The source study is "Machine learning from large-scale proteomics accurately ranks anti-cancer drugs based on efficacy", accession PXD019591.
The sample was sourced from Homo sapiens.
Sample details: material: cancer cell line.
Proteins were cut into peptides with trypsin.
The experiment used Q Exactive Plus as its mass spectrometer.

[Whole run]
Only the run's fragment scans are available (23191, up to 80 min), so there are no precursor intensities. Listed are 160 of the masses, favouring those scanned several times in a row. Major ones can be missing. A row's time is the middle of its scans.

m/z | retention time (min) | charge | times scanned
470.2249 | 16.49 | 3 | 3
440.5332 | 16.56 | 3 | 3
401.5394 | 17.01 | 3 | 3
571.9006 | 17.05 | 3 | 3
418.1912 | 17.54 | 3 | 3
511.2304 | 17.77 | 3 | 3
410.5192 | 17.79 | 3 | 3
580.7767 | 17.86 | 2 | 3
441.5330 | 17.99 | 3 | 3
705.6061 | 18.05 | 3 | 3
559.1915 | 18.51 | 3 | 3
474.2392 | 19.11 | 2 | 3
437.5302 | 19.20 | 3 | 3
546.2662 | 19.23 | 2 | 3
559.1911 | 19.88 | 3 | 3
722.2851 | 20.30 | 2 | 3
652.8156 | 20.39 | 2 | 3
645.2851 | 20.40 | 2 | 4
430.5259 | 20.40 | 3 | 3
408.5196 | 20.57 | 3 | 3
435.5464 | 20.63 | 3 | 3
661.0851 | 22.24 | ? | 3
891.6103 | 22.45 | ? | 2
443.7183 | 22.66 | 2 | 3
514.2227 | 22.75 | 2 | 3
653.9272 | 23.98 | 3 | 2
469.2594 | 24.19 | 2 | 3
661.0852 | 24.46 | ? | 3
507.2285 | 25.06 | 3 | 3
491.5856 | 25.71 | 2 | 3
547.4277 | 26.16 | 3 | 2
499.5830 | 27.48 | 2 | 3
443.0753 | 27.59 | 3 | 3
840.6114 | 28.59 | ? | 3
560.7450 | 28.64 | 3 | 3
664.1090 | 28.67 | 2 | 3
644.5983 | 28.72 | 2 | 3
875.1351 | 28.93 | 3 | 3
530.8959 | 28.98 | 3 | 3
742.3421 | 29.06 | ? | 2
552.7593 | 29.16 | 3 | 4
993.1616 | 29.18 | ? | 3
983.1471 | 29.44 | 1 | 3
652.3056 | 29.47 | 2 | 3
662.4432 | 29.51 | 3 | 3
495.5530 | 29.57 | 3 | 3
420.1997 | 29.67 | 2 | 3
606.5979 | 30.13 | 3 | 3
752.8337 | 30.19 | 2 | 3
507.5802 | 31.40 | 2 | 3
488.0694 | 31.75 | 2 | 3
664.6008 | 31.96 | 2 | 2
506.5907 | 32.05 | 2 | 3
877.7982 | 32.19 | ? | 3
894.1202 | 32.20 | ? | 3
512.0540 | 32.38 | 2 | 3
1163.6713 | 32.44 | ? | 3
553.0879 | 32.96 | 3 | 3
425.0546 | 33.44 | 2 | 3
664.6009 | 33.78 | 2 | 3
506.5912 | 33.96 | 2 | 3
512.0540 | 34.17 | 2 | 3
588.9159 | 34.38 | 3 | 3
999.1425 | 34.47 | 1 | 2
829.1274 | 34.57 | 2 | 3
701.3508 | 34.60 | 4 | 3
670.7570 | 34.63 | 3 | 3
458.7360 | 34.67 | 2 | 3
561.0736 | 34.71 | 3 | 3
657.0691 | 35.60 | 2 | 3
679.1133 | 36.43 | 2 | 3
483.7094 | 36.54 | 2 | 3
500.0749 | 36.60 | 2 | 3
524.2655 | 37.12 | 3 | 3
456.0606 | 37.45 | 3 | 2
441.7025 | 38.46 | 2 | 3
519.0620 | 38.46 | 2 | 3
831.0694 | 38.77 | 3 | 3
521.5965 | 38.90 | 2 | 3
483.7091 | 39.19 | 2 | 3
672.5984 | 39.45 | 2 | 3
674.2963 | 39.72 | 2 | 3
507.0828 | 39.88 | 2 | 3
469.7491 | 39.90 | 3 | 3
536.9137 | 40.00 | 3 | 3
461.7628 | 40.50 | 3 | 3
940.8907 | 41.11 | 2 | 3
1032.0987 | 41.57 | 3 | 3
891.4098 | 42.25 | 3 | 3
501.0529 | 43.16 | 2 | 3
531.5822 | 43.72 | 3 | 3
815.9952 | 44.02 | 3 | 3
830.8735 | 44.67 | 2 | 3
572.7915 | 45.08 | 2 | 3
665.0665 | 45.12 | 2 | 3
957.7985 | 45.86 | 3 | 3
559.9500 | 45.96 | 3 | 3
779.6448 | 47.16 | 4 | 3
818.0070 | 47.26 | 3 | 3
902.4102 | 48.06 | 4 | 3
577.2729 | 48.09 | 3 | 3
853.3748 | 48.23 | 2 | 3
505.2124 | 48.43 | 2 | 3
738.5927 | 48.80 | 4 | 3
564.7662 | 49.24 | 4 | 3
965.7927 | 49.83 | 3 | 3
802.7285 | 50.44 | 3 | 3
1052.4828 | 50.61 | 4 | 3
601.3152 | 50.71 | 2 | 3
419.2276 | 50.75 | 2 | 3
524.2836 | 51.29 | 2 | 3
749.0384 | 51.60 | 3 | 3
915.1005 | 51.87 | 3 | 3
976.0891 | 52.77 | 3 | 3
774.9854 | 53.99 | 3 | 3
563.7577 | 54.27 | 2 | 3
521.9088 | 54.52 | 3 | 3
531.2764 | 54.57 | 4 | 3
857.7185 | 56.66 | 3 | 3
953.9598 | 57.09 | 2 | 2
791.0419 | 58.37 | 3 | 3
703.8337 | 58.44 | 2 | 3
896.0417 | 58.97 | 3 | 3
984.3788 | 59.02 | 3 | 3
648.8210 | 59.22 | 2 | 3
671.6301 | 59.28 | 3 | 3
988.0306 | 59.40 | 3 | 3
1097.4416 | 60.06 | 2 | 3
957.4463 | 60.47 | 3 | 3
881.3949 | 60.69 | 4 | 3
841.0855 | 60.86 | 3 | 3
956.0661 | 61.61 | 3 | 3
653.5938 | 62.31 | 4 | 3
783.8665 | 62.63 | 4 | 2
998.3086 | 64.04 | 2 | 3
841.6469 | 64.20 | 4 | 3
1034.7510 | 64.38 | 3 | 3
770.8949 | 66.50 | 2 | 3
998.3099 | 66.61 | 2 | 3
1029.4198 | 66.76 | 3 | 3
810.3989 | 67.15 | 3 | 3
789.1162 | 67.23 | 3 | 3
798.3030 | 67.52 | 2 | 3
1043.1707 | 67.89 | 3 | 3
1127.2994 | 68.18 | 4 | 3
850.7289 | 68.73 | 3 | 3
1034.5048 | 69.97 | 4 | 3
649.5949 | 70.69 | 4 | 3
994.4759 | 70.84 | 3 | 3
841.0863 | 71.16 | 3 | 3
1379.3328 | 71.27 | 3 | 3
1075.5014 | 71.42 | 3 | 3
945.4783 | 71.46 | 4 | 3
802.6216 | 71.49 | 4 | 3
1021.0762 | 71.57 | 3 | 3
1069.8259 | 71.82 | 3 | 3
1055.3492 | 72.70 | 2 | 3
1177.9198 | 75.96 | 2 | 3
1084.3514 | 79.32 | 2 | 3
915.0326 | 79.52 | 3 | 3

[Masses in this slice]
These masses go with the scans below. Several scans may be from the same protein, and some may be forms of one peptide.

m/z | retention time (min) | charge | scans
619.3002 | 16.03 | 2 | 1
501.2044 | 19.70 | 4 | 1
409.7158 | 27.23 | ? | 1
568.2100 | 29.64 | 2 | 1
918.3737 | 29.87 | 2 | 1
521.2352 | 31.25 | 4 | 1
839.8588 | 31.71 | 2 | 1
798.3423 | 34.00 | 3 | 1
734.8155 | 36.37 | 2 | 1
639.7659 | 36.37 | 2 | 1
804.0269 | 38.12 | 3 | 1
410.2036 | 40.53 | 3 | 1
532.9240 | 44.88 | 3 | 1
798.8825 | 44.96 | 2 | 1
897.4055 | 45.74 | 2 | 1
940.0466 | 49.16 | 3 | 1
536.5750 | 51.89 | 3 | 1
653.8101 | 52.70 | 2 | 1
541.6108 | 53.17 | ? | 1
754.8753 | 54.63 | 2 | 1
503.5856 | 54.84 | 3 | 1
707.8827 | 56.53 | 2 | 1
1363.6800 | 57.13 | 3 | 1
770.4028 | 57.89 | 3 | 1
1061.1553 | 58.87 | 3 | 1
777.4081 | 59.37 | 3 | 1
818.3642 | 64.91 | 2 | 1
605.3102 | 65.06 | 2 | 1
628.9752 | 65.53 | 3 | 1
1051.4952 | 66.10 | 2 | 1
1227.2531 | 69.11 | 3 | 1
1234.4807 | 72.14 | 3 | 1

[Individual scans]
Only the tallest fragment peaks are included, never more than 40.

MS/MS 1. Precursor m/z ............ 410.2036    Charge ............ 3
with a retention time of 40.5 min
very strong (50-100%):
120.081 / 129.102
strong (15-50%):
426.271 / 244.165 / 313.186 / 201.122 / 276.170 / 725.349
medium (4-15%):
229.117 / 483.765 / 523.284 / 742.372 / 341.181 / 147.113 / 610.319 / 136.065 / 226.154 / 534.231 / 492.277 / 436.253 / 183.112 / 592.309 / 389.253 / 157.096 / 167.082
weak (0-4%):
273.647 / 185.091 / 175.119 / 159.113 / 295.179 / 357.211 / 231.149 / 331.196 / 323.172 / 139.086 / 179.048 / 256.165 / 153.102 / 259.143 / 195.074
Suggested sequence: no confident match

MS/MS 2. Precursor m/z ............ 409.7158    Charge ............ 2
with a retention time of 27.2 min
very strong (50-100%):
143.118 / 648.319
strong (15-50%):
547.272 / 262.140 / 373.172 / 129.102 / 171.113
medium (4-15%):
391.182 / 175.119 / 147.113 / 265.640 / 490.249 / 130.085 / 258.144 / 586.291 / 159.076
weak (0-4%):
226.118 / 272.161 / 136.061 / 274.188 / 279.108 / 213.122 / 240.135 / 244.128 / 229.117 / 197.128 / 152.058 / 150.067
Suggested sequence: GITGVEDK (confidence 99%)
Protein: Transketolase (TKT, P29401)
Annotation:
  129.102 y1-H2O
  130.085 y1-NH3
  143.118 a2
  147.113 y1
  159.076 int. TG
  171.113 b2
  229.117 int. VE
  240.135 int. TGV-H2O
  244.128 y2-H2O
  258.144 int. TGV
  262.140 y2
  272.161 b3
  373.172 y3-H2O
  391.182 y3
  490.249 y4
  547.272 y5
  648.319 y6

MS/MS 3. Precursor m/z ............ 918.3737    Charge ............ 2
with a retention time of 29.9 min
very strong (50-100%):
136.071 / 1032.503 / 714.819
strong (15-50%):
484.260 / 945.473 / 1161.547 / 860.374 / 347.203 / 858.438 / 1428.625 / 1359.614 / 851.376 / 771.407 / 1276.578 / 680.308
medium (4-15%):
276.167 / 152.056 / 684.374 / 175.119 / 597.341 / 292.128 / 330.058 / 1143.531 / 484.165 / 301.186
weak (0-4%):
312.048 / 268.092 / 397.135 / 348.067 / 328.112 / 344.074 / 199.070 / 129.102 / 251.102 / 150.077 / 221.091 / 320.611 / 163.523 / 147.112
Suggested sequence: AGYST(+79.97)DESSSSSLHATR (confidence 90%); alternatively AGYS(+79.97)TDESSSSSLHATR (confidence 5%)
Protein: RNA-binding protein FXR2 (FXR2, P51116)
Annotation (best match):
  175.119 y1
  221.091 int. GY
  251.102 int. YS
  276.167 y2
  292.128 b3
  347.203 y3
  484.260 y4
  597.341 y5
  680.308 y13-H3PO4^2
  684.374 y6
  771.407 y7
  858.438 y8
  945.473 y9
  1032.503 y10
  1143.531 y11-H2O
  1161.547 y11
  1276.578 y12
  1359.614 y13-H3PO4

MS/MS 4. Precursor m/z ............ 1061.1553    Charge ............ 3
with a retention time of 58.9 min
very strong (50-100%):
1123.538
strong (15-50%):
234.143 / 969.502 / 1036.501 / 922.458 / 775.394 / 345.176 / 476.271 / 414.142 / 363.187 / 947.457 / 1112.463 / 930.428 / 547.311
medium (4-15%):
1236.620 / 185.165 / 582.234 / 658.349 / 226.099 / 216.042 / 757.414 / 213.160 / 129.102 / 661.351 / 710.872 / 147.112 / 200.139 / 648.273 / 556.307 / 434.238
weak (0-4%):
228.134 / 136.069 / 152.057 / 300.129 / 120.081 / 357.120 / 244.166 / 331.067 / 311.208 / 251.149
Suggested sequence: VITNQYNNPAGLYS(+79.97)SENISNFNNALESK (confidence 50%); alternatively VITNQYNNPAGLYSS(+79.97)ENISNFNNALESK (confidence 50%)
Protein: PDZ and LIM domain protein 1 (PDLIM1, O00151)
Annotation (best match):
  120.081 imm. F
  129.102 y1-H2O
  147.112 y1
  185.165 a2
  200.139 int. NI-CO
  213.160 b2
  228.134 int. NI
  234.143 y2
  300.129 int. NNA
  331.067 int. YS(+79.97)
  345.176 y3-H2O
  363.187 y3
  476.271 y4
  547.311 y5
  556.307 b5
  661.351 y6
  775.394 y7
  922.458 y8
  930.428 b8-NH3
  947.457 b8
  1036.501 y9
  1123.538 y10
  1236.620 y11

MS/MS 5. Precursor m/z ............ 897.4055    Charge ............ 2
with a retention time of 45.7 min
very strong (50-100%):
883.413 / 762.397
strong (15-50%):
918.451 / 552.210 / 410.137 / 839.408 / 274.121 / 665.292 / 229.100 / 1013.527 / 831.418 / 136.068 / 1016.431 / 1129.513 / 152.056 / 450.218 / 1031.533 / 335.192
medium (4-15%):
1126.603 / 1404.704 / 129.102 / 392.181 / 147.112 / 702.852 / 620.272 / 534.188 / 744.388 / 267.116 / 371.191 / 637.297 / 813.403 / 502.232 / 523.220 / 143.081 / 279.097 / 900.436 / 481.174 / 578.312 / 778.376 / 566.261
Suggested sequence: AAMYDIISS(+79.97)PSKDSTK (confidence 98%)
Protein: Nipped-B-like protein (NIPBL, Q6KC79)
Annotation:
  129.102 y1-H2O
  143.081 b2
  147.112 y1
  274.121 b3
  279.097 int. YD
  335.192 y3
  392.181 int. YDI
  410.137 int. MYD
  450.218 y4
  481.174 int. AMYD
  523.220 int. MYDI
  552.210 b5
  578.312 y5
  637.297 a6
  665.292 b6
  744.388 y7-H2O
  762.397 y7
  778.376 b7
  831.418 y8-H3PO4
  918.451 y9-H3PO4
  1016.431 y9
  1031.533 y10-H3PO4
  1129.513 y10

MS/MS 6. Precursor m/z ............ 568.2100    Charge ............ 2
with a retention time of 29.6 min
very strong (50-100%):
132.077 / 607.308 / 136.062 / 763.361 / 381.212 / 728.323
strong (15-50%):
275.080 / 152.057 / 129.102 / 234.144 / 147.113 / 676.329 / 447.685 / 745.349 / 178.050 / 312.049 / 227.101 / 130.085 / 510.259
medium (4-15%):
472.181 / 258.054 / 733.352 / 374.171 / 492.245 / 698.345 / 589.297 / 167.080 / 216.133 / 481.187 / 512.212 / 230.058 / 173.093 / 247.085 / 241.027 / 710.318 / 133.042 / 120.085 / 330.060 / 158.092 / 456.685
Suggested sequence: NC(+57.02)SS(+79.97)PEFSK (confidence 95%)
Protein: Copine-1 (CPNE1, Q99829)
Annotation:
  129.102 y1-H2O
  130.085 y1-NH3
  133.042 imm. C(cam)
  147.113 y1
  216.133 y2-H2O
  227.101 int. PE
  234.144 y2
  247.085 a2
  258.054 b2-NH3
  275.080 b2
  374.171 int. PEF
  381.212 y3
  492.245 y4-H2O
  510.259 y4
  589.297 y5-H2O
  607.308 y5
  676.329 y6-H3PO4
  763.361 y7-H3PO4

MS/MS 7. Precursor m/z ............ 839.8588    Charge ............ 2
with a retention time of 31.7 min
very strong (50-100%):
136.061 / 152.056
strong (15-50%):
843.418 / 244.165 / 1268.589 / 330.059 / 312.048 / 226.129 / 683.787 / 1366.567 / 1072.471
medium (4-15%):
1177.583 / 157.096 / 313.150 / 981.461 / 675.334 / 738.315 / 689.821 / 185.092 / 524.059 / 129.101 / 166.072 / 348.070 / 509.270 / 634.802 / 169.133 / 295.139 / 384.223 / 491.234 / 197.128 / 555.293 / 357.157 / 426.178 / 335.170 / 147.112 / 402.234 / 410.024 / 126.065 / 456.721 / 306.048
Suggested sequence: SPQPVC(+57.02)S(+79.97)PAGSEGTPK (confidence 99%)
Protein: Nipped-B-like protein (NIPBL, Q6KC79)
Annotation:
  129.101 y1-H2O
  147.112 y1
  157.096 a2
  169.133 int. PV-CO
  185.092 b2
  197.128 int. PV
  244.165 y2
  295.139 b3-H2O
  313.150 b3
  357.157 int. PVC(+57.02)
  384.223 y4-H2O
  402.234 y4
  456.721 y10-H3PO4^2
  509.270 b5
  634.802 y13-H3PO4^2
  675.334 y7
  683.787 y13^2
  738.315 b7-H3PO4
  843.418 y9
  1072.471 y11-H3PO4
  1268.589 y13-H3PO4
  1366.567 y13

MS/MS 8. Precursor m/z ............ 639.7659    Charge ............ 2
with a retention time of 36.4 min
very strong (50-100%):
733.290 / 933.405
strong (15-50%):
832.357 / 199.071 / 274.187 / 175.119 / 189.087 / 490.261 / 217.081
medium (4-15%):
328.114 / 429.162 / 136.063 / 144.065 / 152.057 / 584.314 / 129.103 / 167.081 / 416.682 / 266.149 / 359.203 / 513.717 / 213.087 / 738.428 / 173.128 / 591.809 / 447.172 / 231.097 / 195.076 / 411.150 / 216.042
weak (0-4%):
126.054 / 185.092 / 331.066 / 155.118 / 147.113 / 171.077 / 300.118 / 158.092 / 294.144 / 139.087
Suggested sequence: DTETVY(+79.97)SEVR (confidence 99%)
Protein: Platelet endothelial cell adhesion molecule (PECAM1, P16284)
Annotation:
  158.092 y1-NH3
  175.119 y1
  189.087 a2
  199.071 b2-H2O
  213.087 int. TE-H2O
  216.042 imm. Y(ph)
  217.081 b2
  231.097 int. TE
  274.187 y2
  328.114 b3-H2O
  331.066 int. Y(+79.97)S
  416.682 y6^2
  429.162 b4-H2O
  447.172 b4
  490.261 y4
  733.290 y5
  832.357 y6
  933.405 y7

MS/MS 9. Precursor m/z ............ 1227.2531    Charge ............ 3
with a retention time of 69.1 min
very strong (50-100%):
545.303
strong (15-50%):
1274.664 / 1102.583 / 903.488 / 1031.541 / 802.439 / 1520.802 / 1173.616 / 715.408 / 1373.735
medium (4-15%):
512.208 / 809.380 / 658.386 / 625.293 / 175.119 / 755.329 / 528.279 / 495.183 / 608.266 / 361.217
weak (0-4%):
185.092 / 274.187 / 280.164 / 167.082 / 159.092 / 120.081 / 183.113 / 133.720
Suggested sequence: LGC(+57.02)S(+79.97)PANGNSTVPSLPDNNALFVTAAQTSGLPSSVR (confidence 45%); alternatively LGC(+57.02)SPANGNSTVPS(+79.97)LPDNNALFVTAAQTSGLPSSVR (confidence 25%); alternatively LGC(+57.02)SPANGNST(+79.97)VPSLPDNNALFVTAAQTSGLPSSVR (confidence 10%); alternatively LGC(+57.02)SPANGNS(+79.97)TVPSLPDNNALFVTAAQTSGLPSSVR (confidence 10%)
Protein: Diphosphoinositol polyphosphate phosphohydrolase 2 (NUDT4, Q9NZJ9) (or a close relative)
Annotation (best match):
  120.081 imm. F
  167.082 int. PS-H2O
  175.119 y1
  185.092 int. PS
  274.187 y2
  361.217 y3
  512.208 int. PDNNA
  528.279 y5-NH3
  545.303 y5
  625.293 int. PDNNAL
  658.386 y6
  715.408 y7
  802.439 y8
  903.488 y9
  1031.541 y10
  1102.583 y11
  1173.616 y12
  1274.664 y13
  1373.735 y14
  1520.802 y15

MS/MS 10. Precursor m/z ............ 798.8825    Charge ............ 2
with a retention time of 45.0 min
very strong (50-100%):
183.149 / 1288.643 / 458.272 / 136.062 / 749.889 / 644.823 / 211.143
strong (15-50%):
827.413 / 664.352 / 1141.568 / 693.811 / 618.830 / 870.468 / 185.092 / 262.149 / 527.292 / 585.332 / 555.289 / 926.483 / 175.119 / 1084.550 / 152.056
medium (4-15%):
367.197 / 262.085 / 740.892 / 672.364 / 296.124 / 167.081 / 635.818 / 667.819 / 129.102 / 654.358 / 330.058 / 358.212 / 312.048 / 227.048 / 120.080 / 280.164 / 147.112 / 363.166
Suggested sequence: PIFGGTVYHS(+79.97)PVSR (confidence 85%)
Protein: Protein regulator of cytokinesis 1 (PRC1, O43663)
Annotation:
  120.080 imm. F
  175.119 y1
  183.149 a2
  211.143 b2
  262.149 y2
  358.212 b3
  363.166 int. FGGT
  458.272 y4
  527.292 y5-H3PO4
  555.289 b6-H2O
  644.823 y12-H3PO4^2
  654.358 b7-H2O
  664.352 y6-H3PO4
  672.364 b7
  693.811 y12^2
  749.889 prec-H3PO4^2
  827.413 y7-H3PO4
  926.483 y8-H3PO4
  1084.550 y10-H3PO4
  1141.568 y11-H3PO4
  1288.643 y12-H3PO4

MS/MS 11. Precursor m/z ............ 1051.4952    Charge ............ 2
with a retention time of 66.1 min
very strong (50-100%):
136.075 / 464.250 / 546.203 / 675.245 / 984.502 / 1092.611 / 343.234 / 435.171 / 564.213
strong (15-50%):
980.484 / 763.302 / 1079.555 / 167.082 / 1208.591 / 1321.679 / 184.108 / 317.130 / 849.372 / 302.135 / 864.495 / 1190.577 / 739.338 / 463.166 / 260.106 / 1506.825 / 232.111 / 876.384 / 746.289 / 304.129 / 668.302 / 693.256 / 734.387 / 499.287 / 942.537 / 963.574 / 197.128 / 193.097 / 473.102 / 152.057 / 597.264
Suggested sequence: QMGYTEAIEVIQAASS(+79.97)PVK (confidence 90%); alternatively QMGYTEAIEVIQAAS(+79.97)SPVK (confidence 10%)
Protein: Nuclear factor NF-kappa-B p105 subunit (NFKB1, P19838)
Annotation (best match):
  136.075 imm. Y
  197.128 int. PV
  232.111 a2
  260.106 b2
  302.135 int. TEA
  317.130 b3
  343.234 y3
  463.166 b4-NH3
  499.287 y5-H3PO4
  564.213 b5-NH3
  597.264 y5
  668.302 y6
  693.256 b6-NH3
  739.338 y7
  763.302 b7-H2O
  876.384 b8-H2O
  980.484 y9
  1079.555 y10
  1190.577 y11-H2O
  1208.591 y11
  1321.679 y12

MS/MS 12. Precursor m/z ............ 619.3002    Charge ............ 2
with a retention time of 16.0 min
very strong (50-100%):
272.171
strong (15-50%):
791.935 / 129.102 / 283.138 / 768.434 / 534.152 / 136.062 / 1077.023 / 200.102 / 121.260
Suggested sequence: AQTAPTKTS(+79.97)PR (confidence 80%)
Protein: E3 ubiquitin-protein ligase TRIP12 (TRIP12, Q14669), if the peptide is right
Annotation:
  200.102 b2
  272.171 y2
  283.138 b3-H2O
  768.434 y7-H3PO4

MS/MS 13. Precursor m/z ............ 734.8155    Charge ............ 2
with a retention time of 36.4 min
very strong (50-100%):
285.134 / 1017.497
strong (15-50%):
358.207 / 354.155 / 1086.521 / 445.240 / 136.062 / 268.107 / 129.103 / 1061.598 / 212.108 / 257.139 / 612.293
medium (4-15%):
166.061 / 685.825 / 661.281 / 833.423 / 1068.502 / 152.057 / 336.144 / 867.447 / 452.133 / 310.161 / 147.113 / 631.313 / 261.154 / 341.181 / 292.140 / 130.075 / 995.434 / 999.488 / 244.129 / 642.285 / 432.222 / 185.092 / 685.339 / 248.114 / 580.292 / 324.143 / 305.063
Suggested sequence: FHS(+79.97)PSTTWSPNK (confidence 99%)
Protein: Protein SCAF11 (SCAF11, Q99590)
Annotation:
  129.103 y1-H2O
  147.113 y1
  185.092 int. PS
  244.129 y2-NH3
  257.139 a2
  261.154 y2
  285.134 b2
  305.063 int. HS(+79.97)
  341.181 y3-NH3
  354.155 b3-H3PO4
  358.207 y3
  445.240 y4
  452.133 b3
  612.293 y11-H3PO4^2
  631.313 y5
  661.281 y11^2
  685.825 prec-H3PO4^2
  999.488 y9-H2O
  1017.497 y9
  1086.521 y10-H3PO4

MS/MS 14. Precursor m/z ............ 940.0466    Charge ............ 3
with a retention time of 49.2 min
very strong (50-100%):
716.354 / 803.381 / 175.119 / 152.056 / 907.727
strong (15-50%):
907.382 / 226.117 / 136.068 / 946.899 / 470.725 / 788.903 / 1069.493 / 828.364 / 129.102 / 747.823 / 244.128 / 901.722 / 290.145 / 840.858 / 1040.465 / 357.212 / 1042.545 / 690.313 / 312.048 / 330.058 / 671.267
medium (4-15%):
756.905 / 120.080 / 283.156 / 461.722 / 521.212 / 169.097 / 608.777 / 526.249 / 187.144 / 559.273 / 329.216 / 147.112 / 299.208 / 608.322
Suggested sequence: KGLNGC(+57.02)ES(+79.97)PDADDYFEHSPLSEDR (confidence 99%)
Protein: Isoform MEFA of Myocyte-specific enhancer factor 2A (MEF2A, Q02078-2)
Annotation:
  120.080 imm. F
  169.097 b2-NH3
  175.119 y1
  290.145 y2
  299.208 b3
  461.722 y8-H2O^2
  470.725 y8^2
  526.249 y9-H2O^2
  608.777 y10^2
  671.267 b13-H3PO4^2
  690.313 y11^2
  716.354 y6
  747.823 y12^2
  803.381 y7
  828.364 b8-H3PO4
  840.858 y14^2
  907.382 prec-H3PO4^3
  946.899 y16^2
  1069.493 y9

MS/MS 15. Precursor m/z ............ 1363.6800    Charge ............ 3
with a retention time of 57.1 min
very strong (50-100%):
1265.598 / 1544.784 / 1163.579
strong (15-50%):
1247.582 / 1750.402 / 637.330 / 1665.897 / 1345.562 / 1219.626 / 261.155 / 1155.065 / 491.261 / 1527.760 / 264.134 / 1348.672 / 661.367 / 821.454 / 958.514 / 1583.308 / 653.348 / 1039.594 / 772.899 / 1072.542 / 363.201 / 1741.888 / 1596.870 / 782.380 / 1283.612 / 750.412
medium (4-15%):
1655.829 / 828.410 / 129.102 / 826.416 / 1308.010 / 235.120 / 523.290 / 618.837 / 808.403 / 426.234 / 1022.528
Suggested sequence: S(+79.97)PPVQPHTPVTISLGTAPSLQNNQPVEFNHAINYVNK (confidence 55%); alternatively SPPVQPHT(+79.97)PVTISLGTAPSLQNNQPVEFNHAINYVNK (confidence 30%)
Protein: Paired amphipathic helix protein Sin3a (SIN3A, Q96ST3)
Annotation (best match):
  129.102 y1-H2O
  235.120 int. PH
  261.155 y2
  264.134 b3-H3PO4
  363.201 b4-H3PO4
  426.234 int. PSLQ
  491.261 b5-H3PO4
  523.290 y4
  618.837 b12-H3PO4^2
  637.330 y5
  750.412 y6
  772.899 y13^2
  821.454 y7
  826.416 b8-H3PO4
  828.410 y14-NH3^2
  958.514 y8
  1022.528 b10-H3PO4
  1072.542 y9
  1155.065 y20-NH3^2
  1163.579 y20^2
  1219.626 y10
  1308.010 y36^3
  1348.672 y11
  1527.760 y13-NH3
  1544.784 y13
  1583.308 y29^2
  1655.829 y14-NH3
  1665.897 b17-H3PO4
  1741.888 y32-H2O^2

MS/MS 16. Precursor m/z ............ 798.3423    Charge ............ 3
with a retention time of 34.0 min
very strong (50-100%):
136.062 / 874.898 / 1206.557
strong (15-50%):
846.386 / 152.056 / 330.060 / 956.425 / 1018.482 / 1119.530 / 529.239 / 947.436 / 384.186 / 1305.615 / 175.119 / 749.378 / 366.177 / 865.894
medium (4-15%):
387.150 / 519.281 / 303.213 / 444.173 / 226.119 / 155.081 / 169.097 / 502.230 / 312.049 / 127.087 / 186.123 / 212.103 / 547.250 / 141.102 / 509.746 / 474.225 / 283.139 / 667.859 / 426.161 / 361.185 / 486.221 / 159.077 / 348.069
Suggested sequence: TGGPAYGPSSDVSTAS(+79.97)ETESEKR (confidence 98%)
Protein: RNA-binding protein FXR2 (FXR2, P51116)
Annotation:
  127.087 int. GP-CO
  141.102 int. PA-CO
  155.081 int. GP
  159.077 b2
  169.097 int. PA
  175.119 y1
  212.103 int. GGP
  226.119 int. GPA
  283.139 int. GGPA
  303.213 y2
  366.177 b5-H2O
  384.186 b5
  387.150 int. PSSD
  474.225 y8-H3PO4^2
  486.221 int. PSSDV
  509.746 y9-H3PO4^2
  529.239 b6-H2O
  547.250 b6
  749.378 y6
  846.386 y16-H3PO4^2
  874.898 y17-H3PO4^2
  947.436 y8-H3PO4
  956.425 y18-H3PO4^2
  1018.482 y9-H3PO4
  1119.530 y10-H3PO4
  1206.557 y11-H3PO4
  1305.615 y12-H3PO4

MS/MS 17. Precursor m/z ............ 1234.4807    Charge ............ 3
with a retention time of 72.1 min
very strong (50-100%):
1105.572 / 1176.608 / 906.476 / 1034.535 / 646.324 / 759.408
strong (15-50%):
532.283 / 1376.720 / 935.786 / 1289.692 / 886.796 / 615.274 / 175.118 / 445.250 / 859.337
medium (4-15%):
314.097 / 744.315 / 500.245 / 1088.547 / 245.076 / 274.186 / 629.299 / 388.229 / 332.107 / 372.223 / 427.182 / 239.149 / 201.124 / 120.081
Suggested sequence: VREDDEDS(+79.97)DDDGS(+79.97)DEEIDESLAAQFLNSGNVR (confidence 98%)
Protein: E3 ubiquitin-protein ligase TRIP12 (TRIP12, Q14669)
Annotation:
  120.081 b2-NH3^2
  175.118 y1
  201.124 int. SL
  239.149 b2-NH3
  245.076 int. ED
  274.186 y2
  314.097 int. DES-H2O
  332.107 int. DES
  388.229 y3
  445.250 y4
  500.245 b4
  532.283 y5
  615.274 b5
  629.299 y6-NH3
  646.324 y6
  744.315 b6
  759.408 y7
  859.337 b7
  906.476 y8
  935.786 b16-H3PO4^2
  1034.535 y9
  1088.547 y10-NH3
  1105.572 y10
  1176.608 y11
  1289.692 y12
  1376.720 y13

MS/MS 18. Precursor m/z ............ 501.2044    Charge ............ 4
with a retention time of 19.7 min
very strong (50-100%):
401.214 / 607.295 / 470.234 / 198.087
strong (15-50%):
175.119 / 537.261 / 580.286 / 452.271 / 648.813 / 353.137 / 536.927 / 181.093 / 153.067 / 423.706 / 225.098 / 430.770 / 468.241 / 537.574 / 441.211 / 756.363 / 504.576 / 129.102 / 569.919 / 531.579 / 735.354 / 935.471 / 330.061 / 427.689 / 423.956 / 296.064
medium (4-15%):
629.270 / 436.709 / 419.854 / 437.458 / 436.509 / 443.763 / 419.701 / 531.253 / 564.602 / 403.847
Suggested sequence: NT(+79.97)PSQHSHSIQHS(+79.97)PER (confidence 98%)
Protein: Bcl-2-associated transcription factor 1 (BCLAF1, Q9NYF8)
Annotation:
  175.119 y1
  198.087 b2-H3PO4
  225.098 int. HS
  296.064 b2
  353.137 y5^2
  401.214 y3
  419.854 y10^3
  468.241 y8-H3PO4^2
  470.234 y4-H3PO4
  580.286 y10-H3PO4^2
  607.295 y5-H3PO4
  629.270 y10^2
  648.813 y11-H3PO4^2
  735.354 y6-H3PO4
  756.363 y13-H3PO4^2
  935.471 y8-H3PO4

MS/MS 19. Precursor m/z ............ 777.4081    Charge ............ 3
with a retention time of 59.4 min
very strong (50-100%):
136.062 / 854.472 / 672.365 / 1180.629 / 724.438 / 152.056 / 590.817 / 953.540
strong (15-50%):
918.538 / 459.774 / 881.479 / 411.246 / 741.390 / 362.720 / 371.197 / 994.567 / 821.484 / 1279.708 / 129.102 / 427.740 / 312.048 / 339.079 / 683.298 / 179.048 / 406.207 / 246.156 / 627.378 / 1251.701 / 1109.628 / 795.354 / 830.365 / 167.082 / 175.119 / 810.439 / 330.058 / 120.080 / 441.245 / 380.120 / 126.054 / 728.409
Suggested sequence: LLSRPQDALEGVVLS(+79.97)PSLEAR (confidence 99%)
Protein: ATPase family AAA domain-containing protein 3A (ATAD3A, Q9NVI7)
Annotation:
  175.119 y1
  246.156 y2
  371.197 y7-H3PO4^2
  427.740 y8-H3PO4^2
  441.245 b8^2
  590.817 b11^2
  672.365 y6
  741.390 y7-H3PO4
  810.439 b7
  854.472 y8-H3PO4
  881.479 b8
  953.540 y9-H3PO4
  994.567 b9
  1109.628 y11-H3PO4
  1180.629 b11
  1251.701 a12
  1279.708 b12

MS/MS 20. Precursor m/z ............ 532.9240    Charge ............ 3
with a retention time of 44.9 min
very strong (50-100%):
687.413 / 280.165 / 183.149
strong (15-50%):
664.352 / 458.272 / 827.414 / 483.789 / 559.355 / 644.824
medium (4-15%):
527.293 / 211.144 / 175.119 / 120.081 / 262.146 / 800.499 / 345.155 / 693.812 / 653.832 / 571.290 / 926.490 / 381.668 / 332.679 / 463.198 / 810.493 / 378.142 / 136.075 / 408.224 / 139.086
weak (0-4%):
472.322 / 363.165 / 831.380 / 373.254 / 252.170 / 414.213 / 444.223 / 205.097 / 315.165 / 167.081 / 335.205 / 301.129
The same neutral mass as scan 10, in a different charge state and at about the same time. Shared peaks include scan 10's b2, y1, y4 and y12^2.
Suggested sequence: PIFGGTVYHS(+79.97)PVSR (confidence 99%)
Protein: Protein regulator of cytokinesis 1 (PRC1, O43663)
Annotation:
  120.081 imm. F
  136.075 imm. Y
  175.119 y1
  183.149 a2
  205.097 int. FG
  211.144 b2
  301.129 int. YH
  315.165 int. GGTV
  332.679 y6-H3PO4^2
  363.165 int. FGGT
  381.668 y6^2
  414.213 y7-H3PO4^2
  458.272 y4
  463.198 y7^2
  527.293 y5-H3PO4
  571.290 y11-H3PO4^2
  644.824 y12-H3PO4^2
  664.352 y6-H3PO4
  693.812 y12^2
  827.414 y7-H3PO4
  926.490 y8-H3PO4

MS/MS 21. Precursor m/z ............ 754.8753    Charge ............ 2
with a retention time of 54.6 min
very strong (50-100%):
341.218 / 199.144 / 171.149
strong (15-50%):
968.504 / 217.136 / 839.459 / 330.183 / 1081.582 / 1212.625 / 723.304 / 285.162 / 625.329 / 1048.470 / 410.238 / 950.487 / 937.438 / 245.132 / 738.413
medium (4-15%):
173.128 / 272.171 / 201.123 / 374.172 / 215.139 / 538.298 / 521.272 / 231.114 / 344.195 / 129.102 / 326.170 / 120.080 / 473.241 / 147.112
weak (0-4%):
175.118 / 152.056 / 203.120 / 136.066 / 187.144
Suggested sequence: VVMLETLSQS(+79.97)PPK (confidence 98%)
Protein: Poly(rC)-binding protein 2 (PCBP2, Q15366)
Annotation:
  129.102 y1-H2O
  147.112 y1
  171.149 a2
  173.128 int. LS-CO
  187.144 int. TL-CO
  199.144 b2
  201.123 int. LS
  203.120 int. VM-CO
  215.139 int. TL
  217.136 int. ML-CO
  231.114 int. VM
  245.132 int. ML
  330.183 b3
  341.218 y3
  374.172 int. MLE
  410.238 y4-H3PO4
  473.241 int. VMLE
  538.298 y5-H3PO4
  625.329 y6-H3PO4
  723.304 y6
  738.413 y7-H3PO4
  839.459 y8-H3PO4
  937.438 y8
  968.504 y9-H3PO4
  1048.470 y9-H2O
  1081.582 y10-H3PO4
  1212.625 y11-H3PO4

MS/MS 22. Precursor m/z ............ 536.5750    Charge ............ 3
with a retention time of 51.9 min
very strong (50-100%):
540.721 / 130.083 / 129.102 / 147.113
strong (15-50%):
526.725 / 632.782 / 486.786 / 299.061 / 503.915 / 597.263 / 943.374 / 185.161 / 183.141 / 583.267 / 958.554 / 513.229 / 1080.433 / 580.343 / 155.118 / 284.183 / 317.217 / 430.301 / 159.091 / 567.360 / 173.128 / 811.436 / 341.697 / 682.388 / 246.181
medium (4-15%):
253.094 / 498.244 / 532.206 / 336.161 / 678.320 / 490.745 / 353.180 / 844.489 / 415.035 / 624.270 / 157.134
Suggested sequence: S(+79.97)LTNDWEDHLAVK (confidence 90%); alternatively SLT(+79.97)NDWEDHLAVK (confidence 10%)
Protein: Heat shock protein HSP 90-beta (HSP90AB1, P08238) (or a close relative)
Annotation (best match):
  129.102 y1-H2O
  147.113 y1
  159.091 imm. W
  246.181 y2
  253.094 a2
  284.183 y5^2
  317.217 y3
  341.697 y6^2
  430.301 y4
  490.745 y8-NH3^2
  503.915 prec-H3PO4^3
  513.229 b5-H3PO4
  540.721 b9-H3PO4^2
  567.360 y5
  597.263 b10-H3PO4^2
  632.782 b11-H3PO4^2
  682.388 y6
  811.436 y7
  943.374 b8-H3PO4
  1080.433 b9-H3PO4

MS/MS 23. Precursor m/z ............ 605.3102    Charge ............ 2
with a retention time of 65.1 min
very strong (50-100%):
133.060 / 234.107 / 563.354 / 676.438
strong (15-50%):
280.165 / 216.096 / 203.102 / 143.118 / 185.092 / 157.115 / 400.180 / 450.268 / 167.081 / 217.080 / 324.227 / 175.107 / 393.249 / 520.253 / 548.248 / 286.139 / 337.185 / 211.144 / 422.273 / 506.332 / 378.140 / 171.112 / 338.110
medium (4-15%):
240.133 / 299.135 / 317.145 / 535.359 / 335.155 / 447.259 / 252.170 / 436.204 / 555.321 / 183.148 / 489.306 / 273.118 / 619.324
Suggested sequence: AVS(+79.97)PLLLTTTN (confidence 99%)
Protein: Interferon-induced, double-stranded RNA-activated protein kinase (EIF2AK2, P19525)
Annotation:
  133.060 y1
  143.118 a2
  171.112 b2
  175.107 int. TT-CO
  183.148 int. PL-CO
  185.092 int. TT-H2O
  203.102 int. TT
  211.144 int. PL
  216.096 y2-H2O
  217.080 y2-NH3
  234.107 y2
  240.133 b3-H3PO4
  317.145 y3-H2O
  324.227 int. PLL
  335.155 y3
  337.185 b4-H3PO4
  338.110 b3
  378.140 int. S(+79.97)PL
  436.204 y4
  450.268 b5-H3PO4
  520.253 a5
  548.248 b5
  563.354 b6-H3PO4
  676.438 b7-H3PO4

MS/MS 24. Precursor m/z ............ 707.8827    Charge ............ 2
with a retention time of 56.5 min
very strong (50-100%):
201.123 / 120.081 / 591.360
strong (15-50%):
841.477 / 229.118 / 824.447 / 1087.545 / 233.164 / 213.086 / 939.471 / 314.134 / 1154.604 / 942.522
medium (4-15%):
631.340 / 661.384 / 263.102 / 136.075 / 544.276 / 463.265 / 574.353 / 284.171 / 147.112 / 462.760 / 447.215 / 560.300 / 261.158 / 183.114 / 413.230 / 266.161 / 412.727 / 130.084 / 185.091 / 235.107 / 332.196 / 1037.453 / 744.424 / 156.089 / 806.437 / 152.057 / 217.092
Suggested sequence: LFPDTPLALDANK (confidence 99%)
Protein: Interleukin enhancer-binding factor 3 (ILF3, Q12906)
Annotation:
  120.081 imm. F
  130.084 y1-NH3
  147.112 y1
  233.164 a2
  261.158 b2
  314.134 int. PDT
  412.727 y8-NH3^2
  413.230 y8-NH3^2 13C
  447.215 y4
  462.760 y9-H2O^2
  560.300 y5
  631.340 y6
  744.424 y7
  824.447 y8-NH3
  841.477 y8
  942.522 y9
  1154.604 b11

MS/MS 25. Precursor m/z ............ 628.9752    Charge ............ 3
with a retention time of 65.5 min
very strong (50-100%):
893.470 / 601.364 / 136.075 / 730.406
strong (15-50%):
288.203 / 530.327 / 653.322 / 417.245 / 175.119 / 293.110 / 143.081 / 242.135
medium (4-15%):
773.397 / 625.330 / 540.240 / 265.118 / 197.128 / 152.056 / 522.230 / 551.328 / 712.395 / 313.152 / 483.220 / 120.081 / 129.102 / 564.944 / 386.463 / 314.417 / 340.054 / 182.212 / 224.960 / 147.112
Suggested sequence: AAVPSGAS(+79.97)TGIYEALELR (confidence 45%); alternatively AAVPS(+79.97)GASTGIYEALELR (confidence 35%); alternatively AAVPSGAST(+79.97)GIYEALELR (confidence 20%)
Protein: Alpha-enolase (ENO1, P06733) (or a close relative)
Annotation (best match):
  136.075 imm. Y
  143.081 b2
  175.119 y1
  197.128 int. VP
  265.118 int. YE-CO
  288.203 y2
  293.110 int. YE
  313.152 int. PSGA
  417.245 y3
  530.327 y4
  601.364 y5
  712.395 y6-H2O
  730.406 y6
  773.397 y15-H3PO4^2
  893.470 y7

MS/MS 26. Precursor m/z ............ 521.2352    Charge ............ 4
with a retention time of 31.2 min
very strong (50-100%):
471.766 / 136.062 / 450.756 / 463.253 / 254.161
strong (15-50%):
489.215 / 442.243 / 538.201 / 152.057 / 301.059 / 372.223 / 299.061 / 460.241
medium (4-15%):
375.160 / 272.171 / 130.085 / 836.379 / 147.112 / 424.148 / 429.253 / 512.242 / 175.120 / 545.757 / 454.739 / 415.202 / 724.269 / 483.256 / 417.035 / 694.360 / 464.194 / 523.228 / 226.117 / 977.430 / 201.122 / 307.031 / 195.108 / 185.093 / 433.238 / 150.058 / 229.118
Suggested sequence: RPS(+79.97)HC(+57.02)ELDLAEGHQPQK (confidence 99%)
Protein: Protein lyl-1 (LYL1, P12980)
Annotation:
  130.085 y1-NH3
  147.112 y1
  254.161 b2
  372.223 y3
  375.160 b6-H3PO4^2
  424.148 b6^2
  460.241 b4-H3PO4
  483.256 y4-NH3
  489.215 b8-H3PO4^2
  538.201 b8^2
  545.757 b9-H3PO4^2
  694.360 y6
  977.430 b8-H3PO4

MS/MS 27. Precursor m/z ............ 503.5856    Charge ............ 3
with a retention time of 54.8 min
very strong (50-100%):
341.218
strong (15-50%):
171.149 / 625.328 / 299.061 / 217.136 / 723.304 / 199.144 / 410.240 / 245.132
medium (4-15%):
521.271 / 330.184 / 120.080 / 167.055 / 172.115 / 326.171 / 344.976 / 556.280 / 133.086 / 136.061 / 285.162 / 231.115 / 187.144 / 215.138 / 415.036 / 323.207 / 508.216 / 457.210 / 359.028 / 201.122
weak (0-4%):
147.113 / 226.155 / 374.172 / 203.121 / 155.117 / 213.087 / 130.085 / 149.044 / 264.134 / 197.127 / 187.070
Same neutral mass as scan 21, at another charge and at about the same time. Shared peaks include that scan's b2, b3, y1, y3 and y6.
Suggested sequence: VVMLETLSQS(+79.97)PPK (confidence 99%)
Protein: Poly(rC)-binding protein 2 (PCBP2, Q15366)
Annotation:
  130.085 y1-NH3
  147.113 y1
  171.149 a2
  187.144 int. TL-CO
  197.127 int. TL-H2O
  199.144 b2
  201.122 int. LS
  203.121 int. VM-CO
  215.138 int. TL
  217.136 int. ML-CO
  226.155 y2-H2O
  231.115 int. VM
  245.132 int. ML
  323.207 y3-H2O
  330.184 b3
  341.218 y3
  374.172 int. MLE
  410.240 y4-H3PO4
  508.216 y4
  625.328 y6-H3PO4
  723.304 y6

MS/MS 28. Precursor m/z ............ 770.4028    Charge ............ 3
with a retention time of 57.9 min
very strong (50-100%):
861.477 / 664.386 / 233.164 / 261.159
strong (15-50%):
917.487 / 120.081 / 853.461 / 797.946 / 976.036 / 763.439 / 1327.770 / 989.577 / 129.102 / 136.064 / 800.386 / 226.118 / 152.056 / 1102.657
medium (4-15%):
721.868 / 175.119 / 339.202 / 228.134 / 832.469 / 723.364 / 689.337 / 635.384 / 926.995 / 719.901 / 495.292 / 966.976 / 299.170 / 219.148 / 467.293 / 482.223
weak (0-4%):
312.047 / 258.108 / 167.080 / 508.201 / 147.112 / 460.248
Suggested sequence: IFVQES(+79.97)PTPQIKPEYLALR (confidence 98%)
Protein: Polynucleotide 5'-hydroxyl-kinase NOL9 (NOL9, Q5SY16)
Annotation:
  120.081 imm. F
  175.119 y1
  226.118 int. PQ
  228.134 int. VQ
  233.164 a2
  258.108 int. QE
  261.159 b2
  339.202 int. PQI
  467.293 int. PQIK
  495.292 y8^2
  635.384 y5
  664.386 y11^2
  763.439 y13^2
  797.946 y14-H3PO4^2
  861.477 y7
  926.995 b16-H3PO4^2
  966.976 b16-H2O^2
  976.036 y17-H3PO4^2
  989.577 y8
  1102.657 y9
  1327.770 y11

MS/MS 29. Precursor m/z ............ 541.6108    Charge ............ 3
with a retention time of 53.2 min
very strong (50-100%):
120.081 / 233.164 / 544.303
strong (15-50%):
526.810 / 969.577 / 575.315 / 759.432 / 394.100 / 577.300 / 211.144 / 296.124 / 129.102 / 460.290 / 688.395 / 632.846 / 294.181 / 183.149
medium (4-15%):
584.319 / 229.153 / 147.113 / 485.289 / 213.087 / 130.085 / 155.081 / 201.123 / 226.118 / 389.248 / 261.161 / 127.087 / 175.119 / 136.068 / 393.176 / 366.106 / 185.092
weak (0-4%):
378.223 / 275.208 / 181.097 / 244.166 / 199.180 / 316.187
Suggested sequence: LFPDT(+79.97)PLALDANKK (confidence 99%)
Protein: Interleukin enhancer-binding factor 3 (ILF3, Q12906)
Annotation:
  120.081 imm. F
  129.102 y1-H2O
  130.085 y1-NH3
  147.113 y1
  183.149 int. PL-CO
  185.092 int. PD-CO
  211.144 int. PL
  213.087 int. PD
  233.164 a2
  261.161 b2
  275.208 y2
  389.248 y3
  394.100 int. PDT(+79.97)
  460.290 y4
  485.289 y9^2
  526.810 y10-H3PO4^2
  575.315 y5
  584.319 y11-H3PO4^2
  632.846 y12-H3PO4^2
  688.395 y6
  759.432 y7
  969.577 y9

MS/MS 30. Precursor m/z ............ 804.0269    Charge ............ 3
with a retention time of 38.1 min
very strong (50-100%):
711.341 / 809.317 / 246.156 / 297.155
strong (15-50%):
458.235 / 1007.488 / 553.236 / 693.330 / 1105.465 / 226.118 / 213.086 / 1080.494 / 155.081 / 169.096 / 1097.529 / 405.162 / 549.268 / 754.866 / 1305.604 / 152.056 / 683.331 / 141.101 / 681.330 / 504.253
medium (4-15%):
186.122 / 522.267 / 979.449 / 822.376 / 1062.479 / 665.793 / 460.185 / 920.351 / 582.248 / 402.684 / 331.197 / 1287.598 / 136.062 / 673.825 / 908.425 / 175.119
Suggested sequence: GGAPDPSPGATATPGAPAQPSS(+79.97)PDAR (confidence 75%); alternatively GGAPDPSPGATATPGAPAQPS(+79.97)SPDAR (confidence 15%)
Protein: Zinc finger and BTB domain-containing protein 7A (ZBTB7A, O95365)
Annotation (best match):
  141.101 int. AP-CO
  155.081 int. PG
  169.096 int. AP
  175.119 y1
  213.086 int. PD
  226.118 int. QP
  246.156 y2
  297.155 int. PAQ
  405.162 y7^2
  458.235 y4
  460.185 y8-H2O^2
  504.253 y10-H3PO4^2
  522.267 int. PGAPAQ
  553.236 y10^2
  582.248 b7
  665.793 y13^2
  711.341 y7-H3PO4
  809.317 y7
  920.351 y8-NH3
  979.449 b12
  1007.488 y10-H3PO4
  1062.479 b13-H2O
  1080.494 b13
  1105.465 y10
  1287.598 b16-H2O
  1305.604 b16

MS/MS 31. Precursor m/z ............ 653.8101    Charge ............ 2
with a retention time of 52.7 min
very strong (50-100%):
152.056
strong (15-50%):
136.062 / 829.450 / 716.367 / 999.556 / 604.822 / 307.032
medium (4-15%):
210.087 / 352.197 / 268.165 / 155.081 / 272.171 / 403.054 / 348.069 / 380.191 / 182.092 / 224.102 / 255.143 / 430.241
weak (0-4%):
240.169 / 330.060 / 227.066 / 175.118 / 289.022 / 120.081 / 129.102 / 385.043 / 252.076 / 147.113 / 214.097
Suggested sequence: not identified

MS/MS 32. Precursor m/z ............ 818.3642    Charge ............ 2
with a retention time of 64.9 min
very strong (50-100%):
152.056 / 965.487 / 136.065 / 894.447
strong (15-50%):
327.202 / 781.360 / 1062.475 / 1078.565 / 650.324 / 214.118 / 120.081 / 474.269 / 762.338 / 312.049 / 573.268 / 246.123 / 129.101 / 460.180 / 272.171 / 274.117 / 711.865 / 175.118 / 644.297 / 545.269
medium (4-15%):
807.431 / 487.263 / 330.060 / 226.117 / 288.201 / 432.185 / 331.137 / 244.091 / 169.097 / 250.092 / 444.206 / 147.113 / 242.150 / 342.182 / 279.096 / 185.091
Suggested sequence: GS(+79.97)FGELALMYNTPR (confidence 99%)
Protein: cAMP-dependent protein kinase type II-beta regulatory subunit (PRKAR2B, P31323) (or a close relative)
Annotation:
  120.081 imm. F
  175.118 y1
  272.171 y2
  274.117 b3-H3PO4
  331.137 b4-H3PO4
  460.180 b5-H3PO4
  487.263 y4
  573.268 b6-H3PO4
  644.297 b7-H3PO4
  650.324 y5
  781.360 y6
  894.447 y7
  965.487 y8
  1078.565 y9

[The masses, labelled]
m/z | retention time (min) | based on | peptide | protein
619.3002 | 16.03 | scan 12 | AQTAPTKTS(+79.97)PR (uncertain) | TRIP12, if the peptide is right
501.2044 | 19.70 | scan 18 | NT(+79.97)PSQHSHSIQHS(+79.97)PER | BCLAF1
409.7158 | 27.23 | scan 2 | GITGVEDK | TKT
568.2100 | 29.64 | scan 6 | NC(+57.02)SS(+79.97)PEFSK | CPNE1
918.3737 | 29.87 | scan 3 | AGYST(+79.97)DESSSSSLHATR (site uncertain) | FXR2
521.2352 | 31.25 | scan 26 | RPS(+79.97)HC(+57.02)ELDLAEGHQPQK | LYL1
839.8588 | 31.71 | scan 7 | SPQPVC(+57.02)S(+79.97)PAGSEGTPK | NIPBL
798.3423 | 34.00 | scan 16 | TGGPAYGPSSDVSTAS(+79.97)ETESEKR | FXR2
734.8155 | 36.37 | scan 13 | FHS(+79.97)PSTTWSPNK | SCAF11
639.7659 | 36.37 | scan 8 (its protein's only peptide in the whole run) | DTETVY(+79.97)SEVR | PECAM1 (rests on one peptide)
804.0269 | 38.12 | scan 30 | GGAPDPSPGATATPGAPAQPSS(+79.97)PDAR (site uncertain) | ZBTB7A
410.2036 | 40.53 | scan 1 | no label | -
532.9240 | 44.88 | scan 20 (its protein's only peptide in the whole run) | PIFGGTVYHS(+79.97)PVSR | PRC1 (rests on one peptide)
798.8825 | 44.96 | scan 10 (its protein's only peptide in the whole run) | PIFGGTVYHS(+79.97)PVSR | PRC1 (rests on one peptide)
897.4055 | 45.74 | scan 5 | AAMYDIISS(+79.97)PSKDSTK | NIPBL
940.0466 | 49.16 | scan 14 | KGLNGC(+57.02)ES(+79.97)PDADDYFEHSPLSEDR | MEF2A
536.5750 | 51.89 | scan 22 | S(+79.97)LTNDWEDHLAVK (site uncertain) | HSP90AB1 (or a close relative)
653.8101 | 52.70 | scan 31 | no label | -
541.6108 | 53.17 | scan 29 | LFPDT(+79.97)PLALDANKK | ILF3
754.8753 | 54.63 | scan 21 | VVMLETLSQS(+79.97)PPK | PCBP2
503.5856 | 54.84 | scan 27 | VVMLETLSQS(+79.97)PPK | PCBP2
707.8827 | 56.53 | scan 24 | LFPDTPLALDANK | ILF3
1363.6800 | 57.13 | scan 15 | S(+79.97)PPVQPHTPVTISLGTAPSLQNNQPVEFNHAINYVNK (site uncertain) | SIN3A
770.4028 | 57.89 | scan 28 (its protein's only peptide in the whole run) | IFVQES(+79.97)PTPQIKPEYLALR | NOL9 (rests on one peptide)
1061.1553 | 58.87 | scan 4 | VITNQYNNPAGLYS(+79.97)SENISNFNNALESK (site uncertain) | PDLIM1
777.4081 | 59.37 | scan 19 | LLSRPQDALEGVVLS(+79.97)PSLEAR | ATAD3A
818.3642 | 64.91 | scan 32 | GS(+79.97)FGELALMYNTPR | PRKAR2B (or a close relative)
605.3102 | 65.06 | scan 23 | AVS(+79.97)PLLLTTTN | EIF2AK2
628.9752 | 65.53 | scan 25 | AAVPSGAS(+79.97)TGIYEALELR (site uncertain) | ENO1 (or a close relative)
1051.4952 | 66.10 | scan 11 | QMGYTEAIEVIQAASS(+79.97)PVK (site uncertain) | NFKB1
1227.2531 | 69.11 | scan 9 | LGC(+57.02)S(+79.97)PANGNSTVPSLPDNNALFVTAAQTSGLPSSVR (site uncertain) | NUDT4 (or a close relative)
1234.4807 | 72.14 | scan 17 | VREDDEDS(+79.97)DDDGS(+79.97)DEEIDESLAAQFLNSGNVR | TRIP12

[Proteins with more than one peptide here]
- Scans 3 and 16: 2 peptides of RNA-binding protein FXR2 (FXR2, P51116). These scans cover residues 407-423 and 438-460 of its 673 residues.
- Scans 5 and 7: 2 peptides of Nipped-B-like protein (NIPBL, Q6KC79). These scans cover residues 274-289 and 342-357 of its 2804 residues.
- Scans 24 and 29: 2 peptides of Interleukin enhancer-binding factor 3 (ILF3, Q12906). These scans cover residues 588-601 of its 894 residues.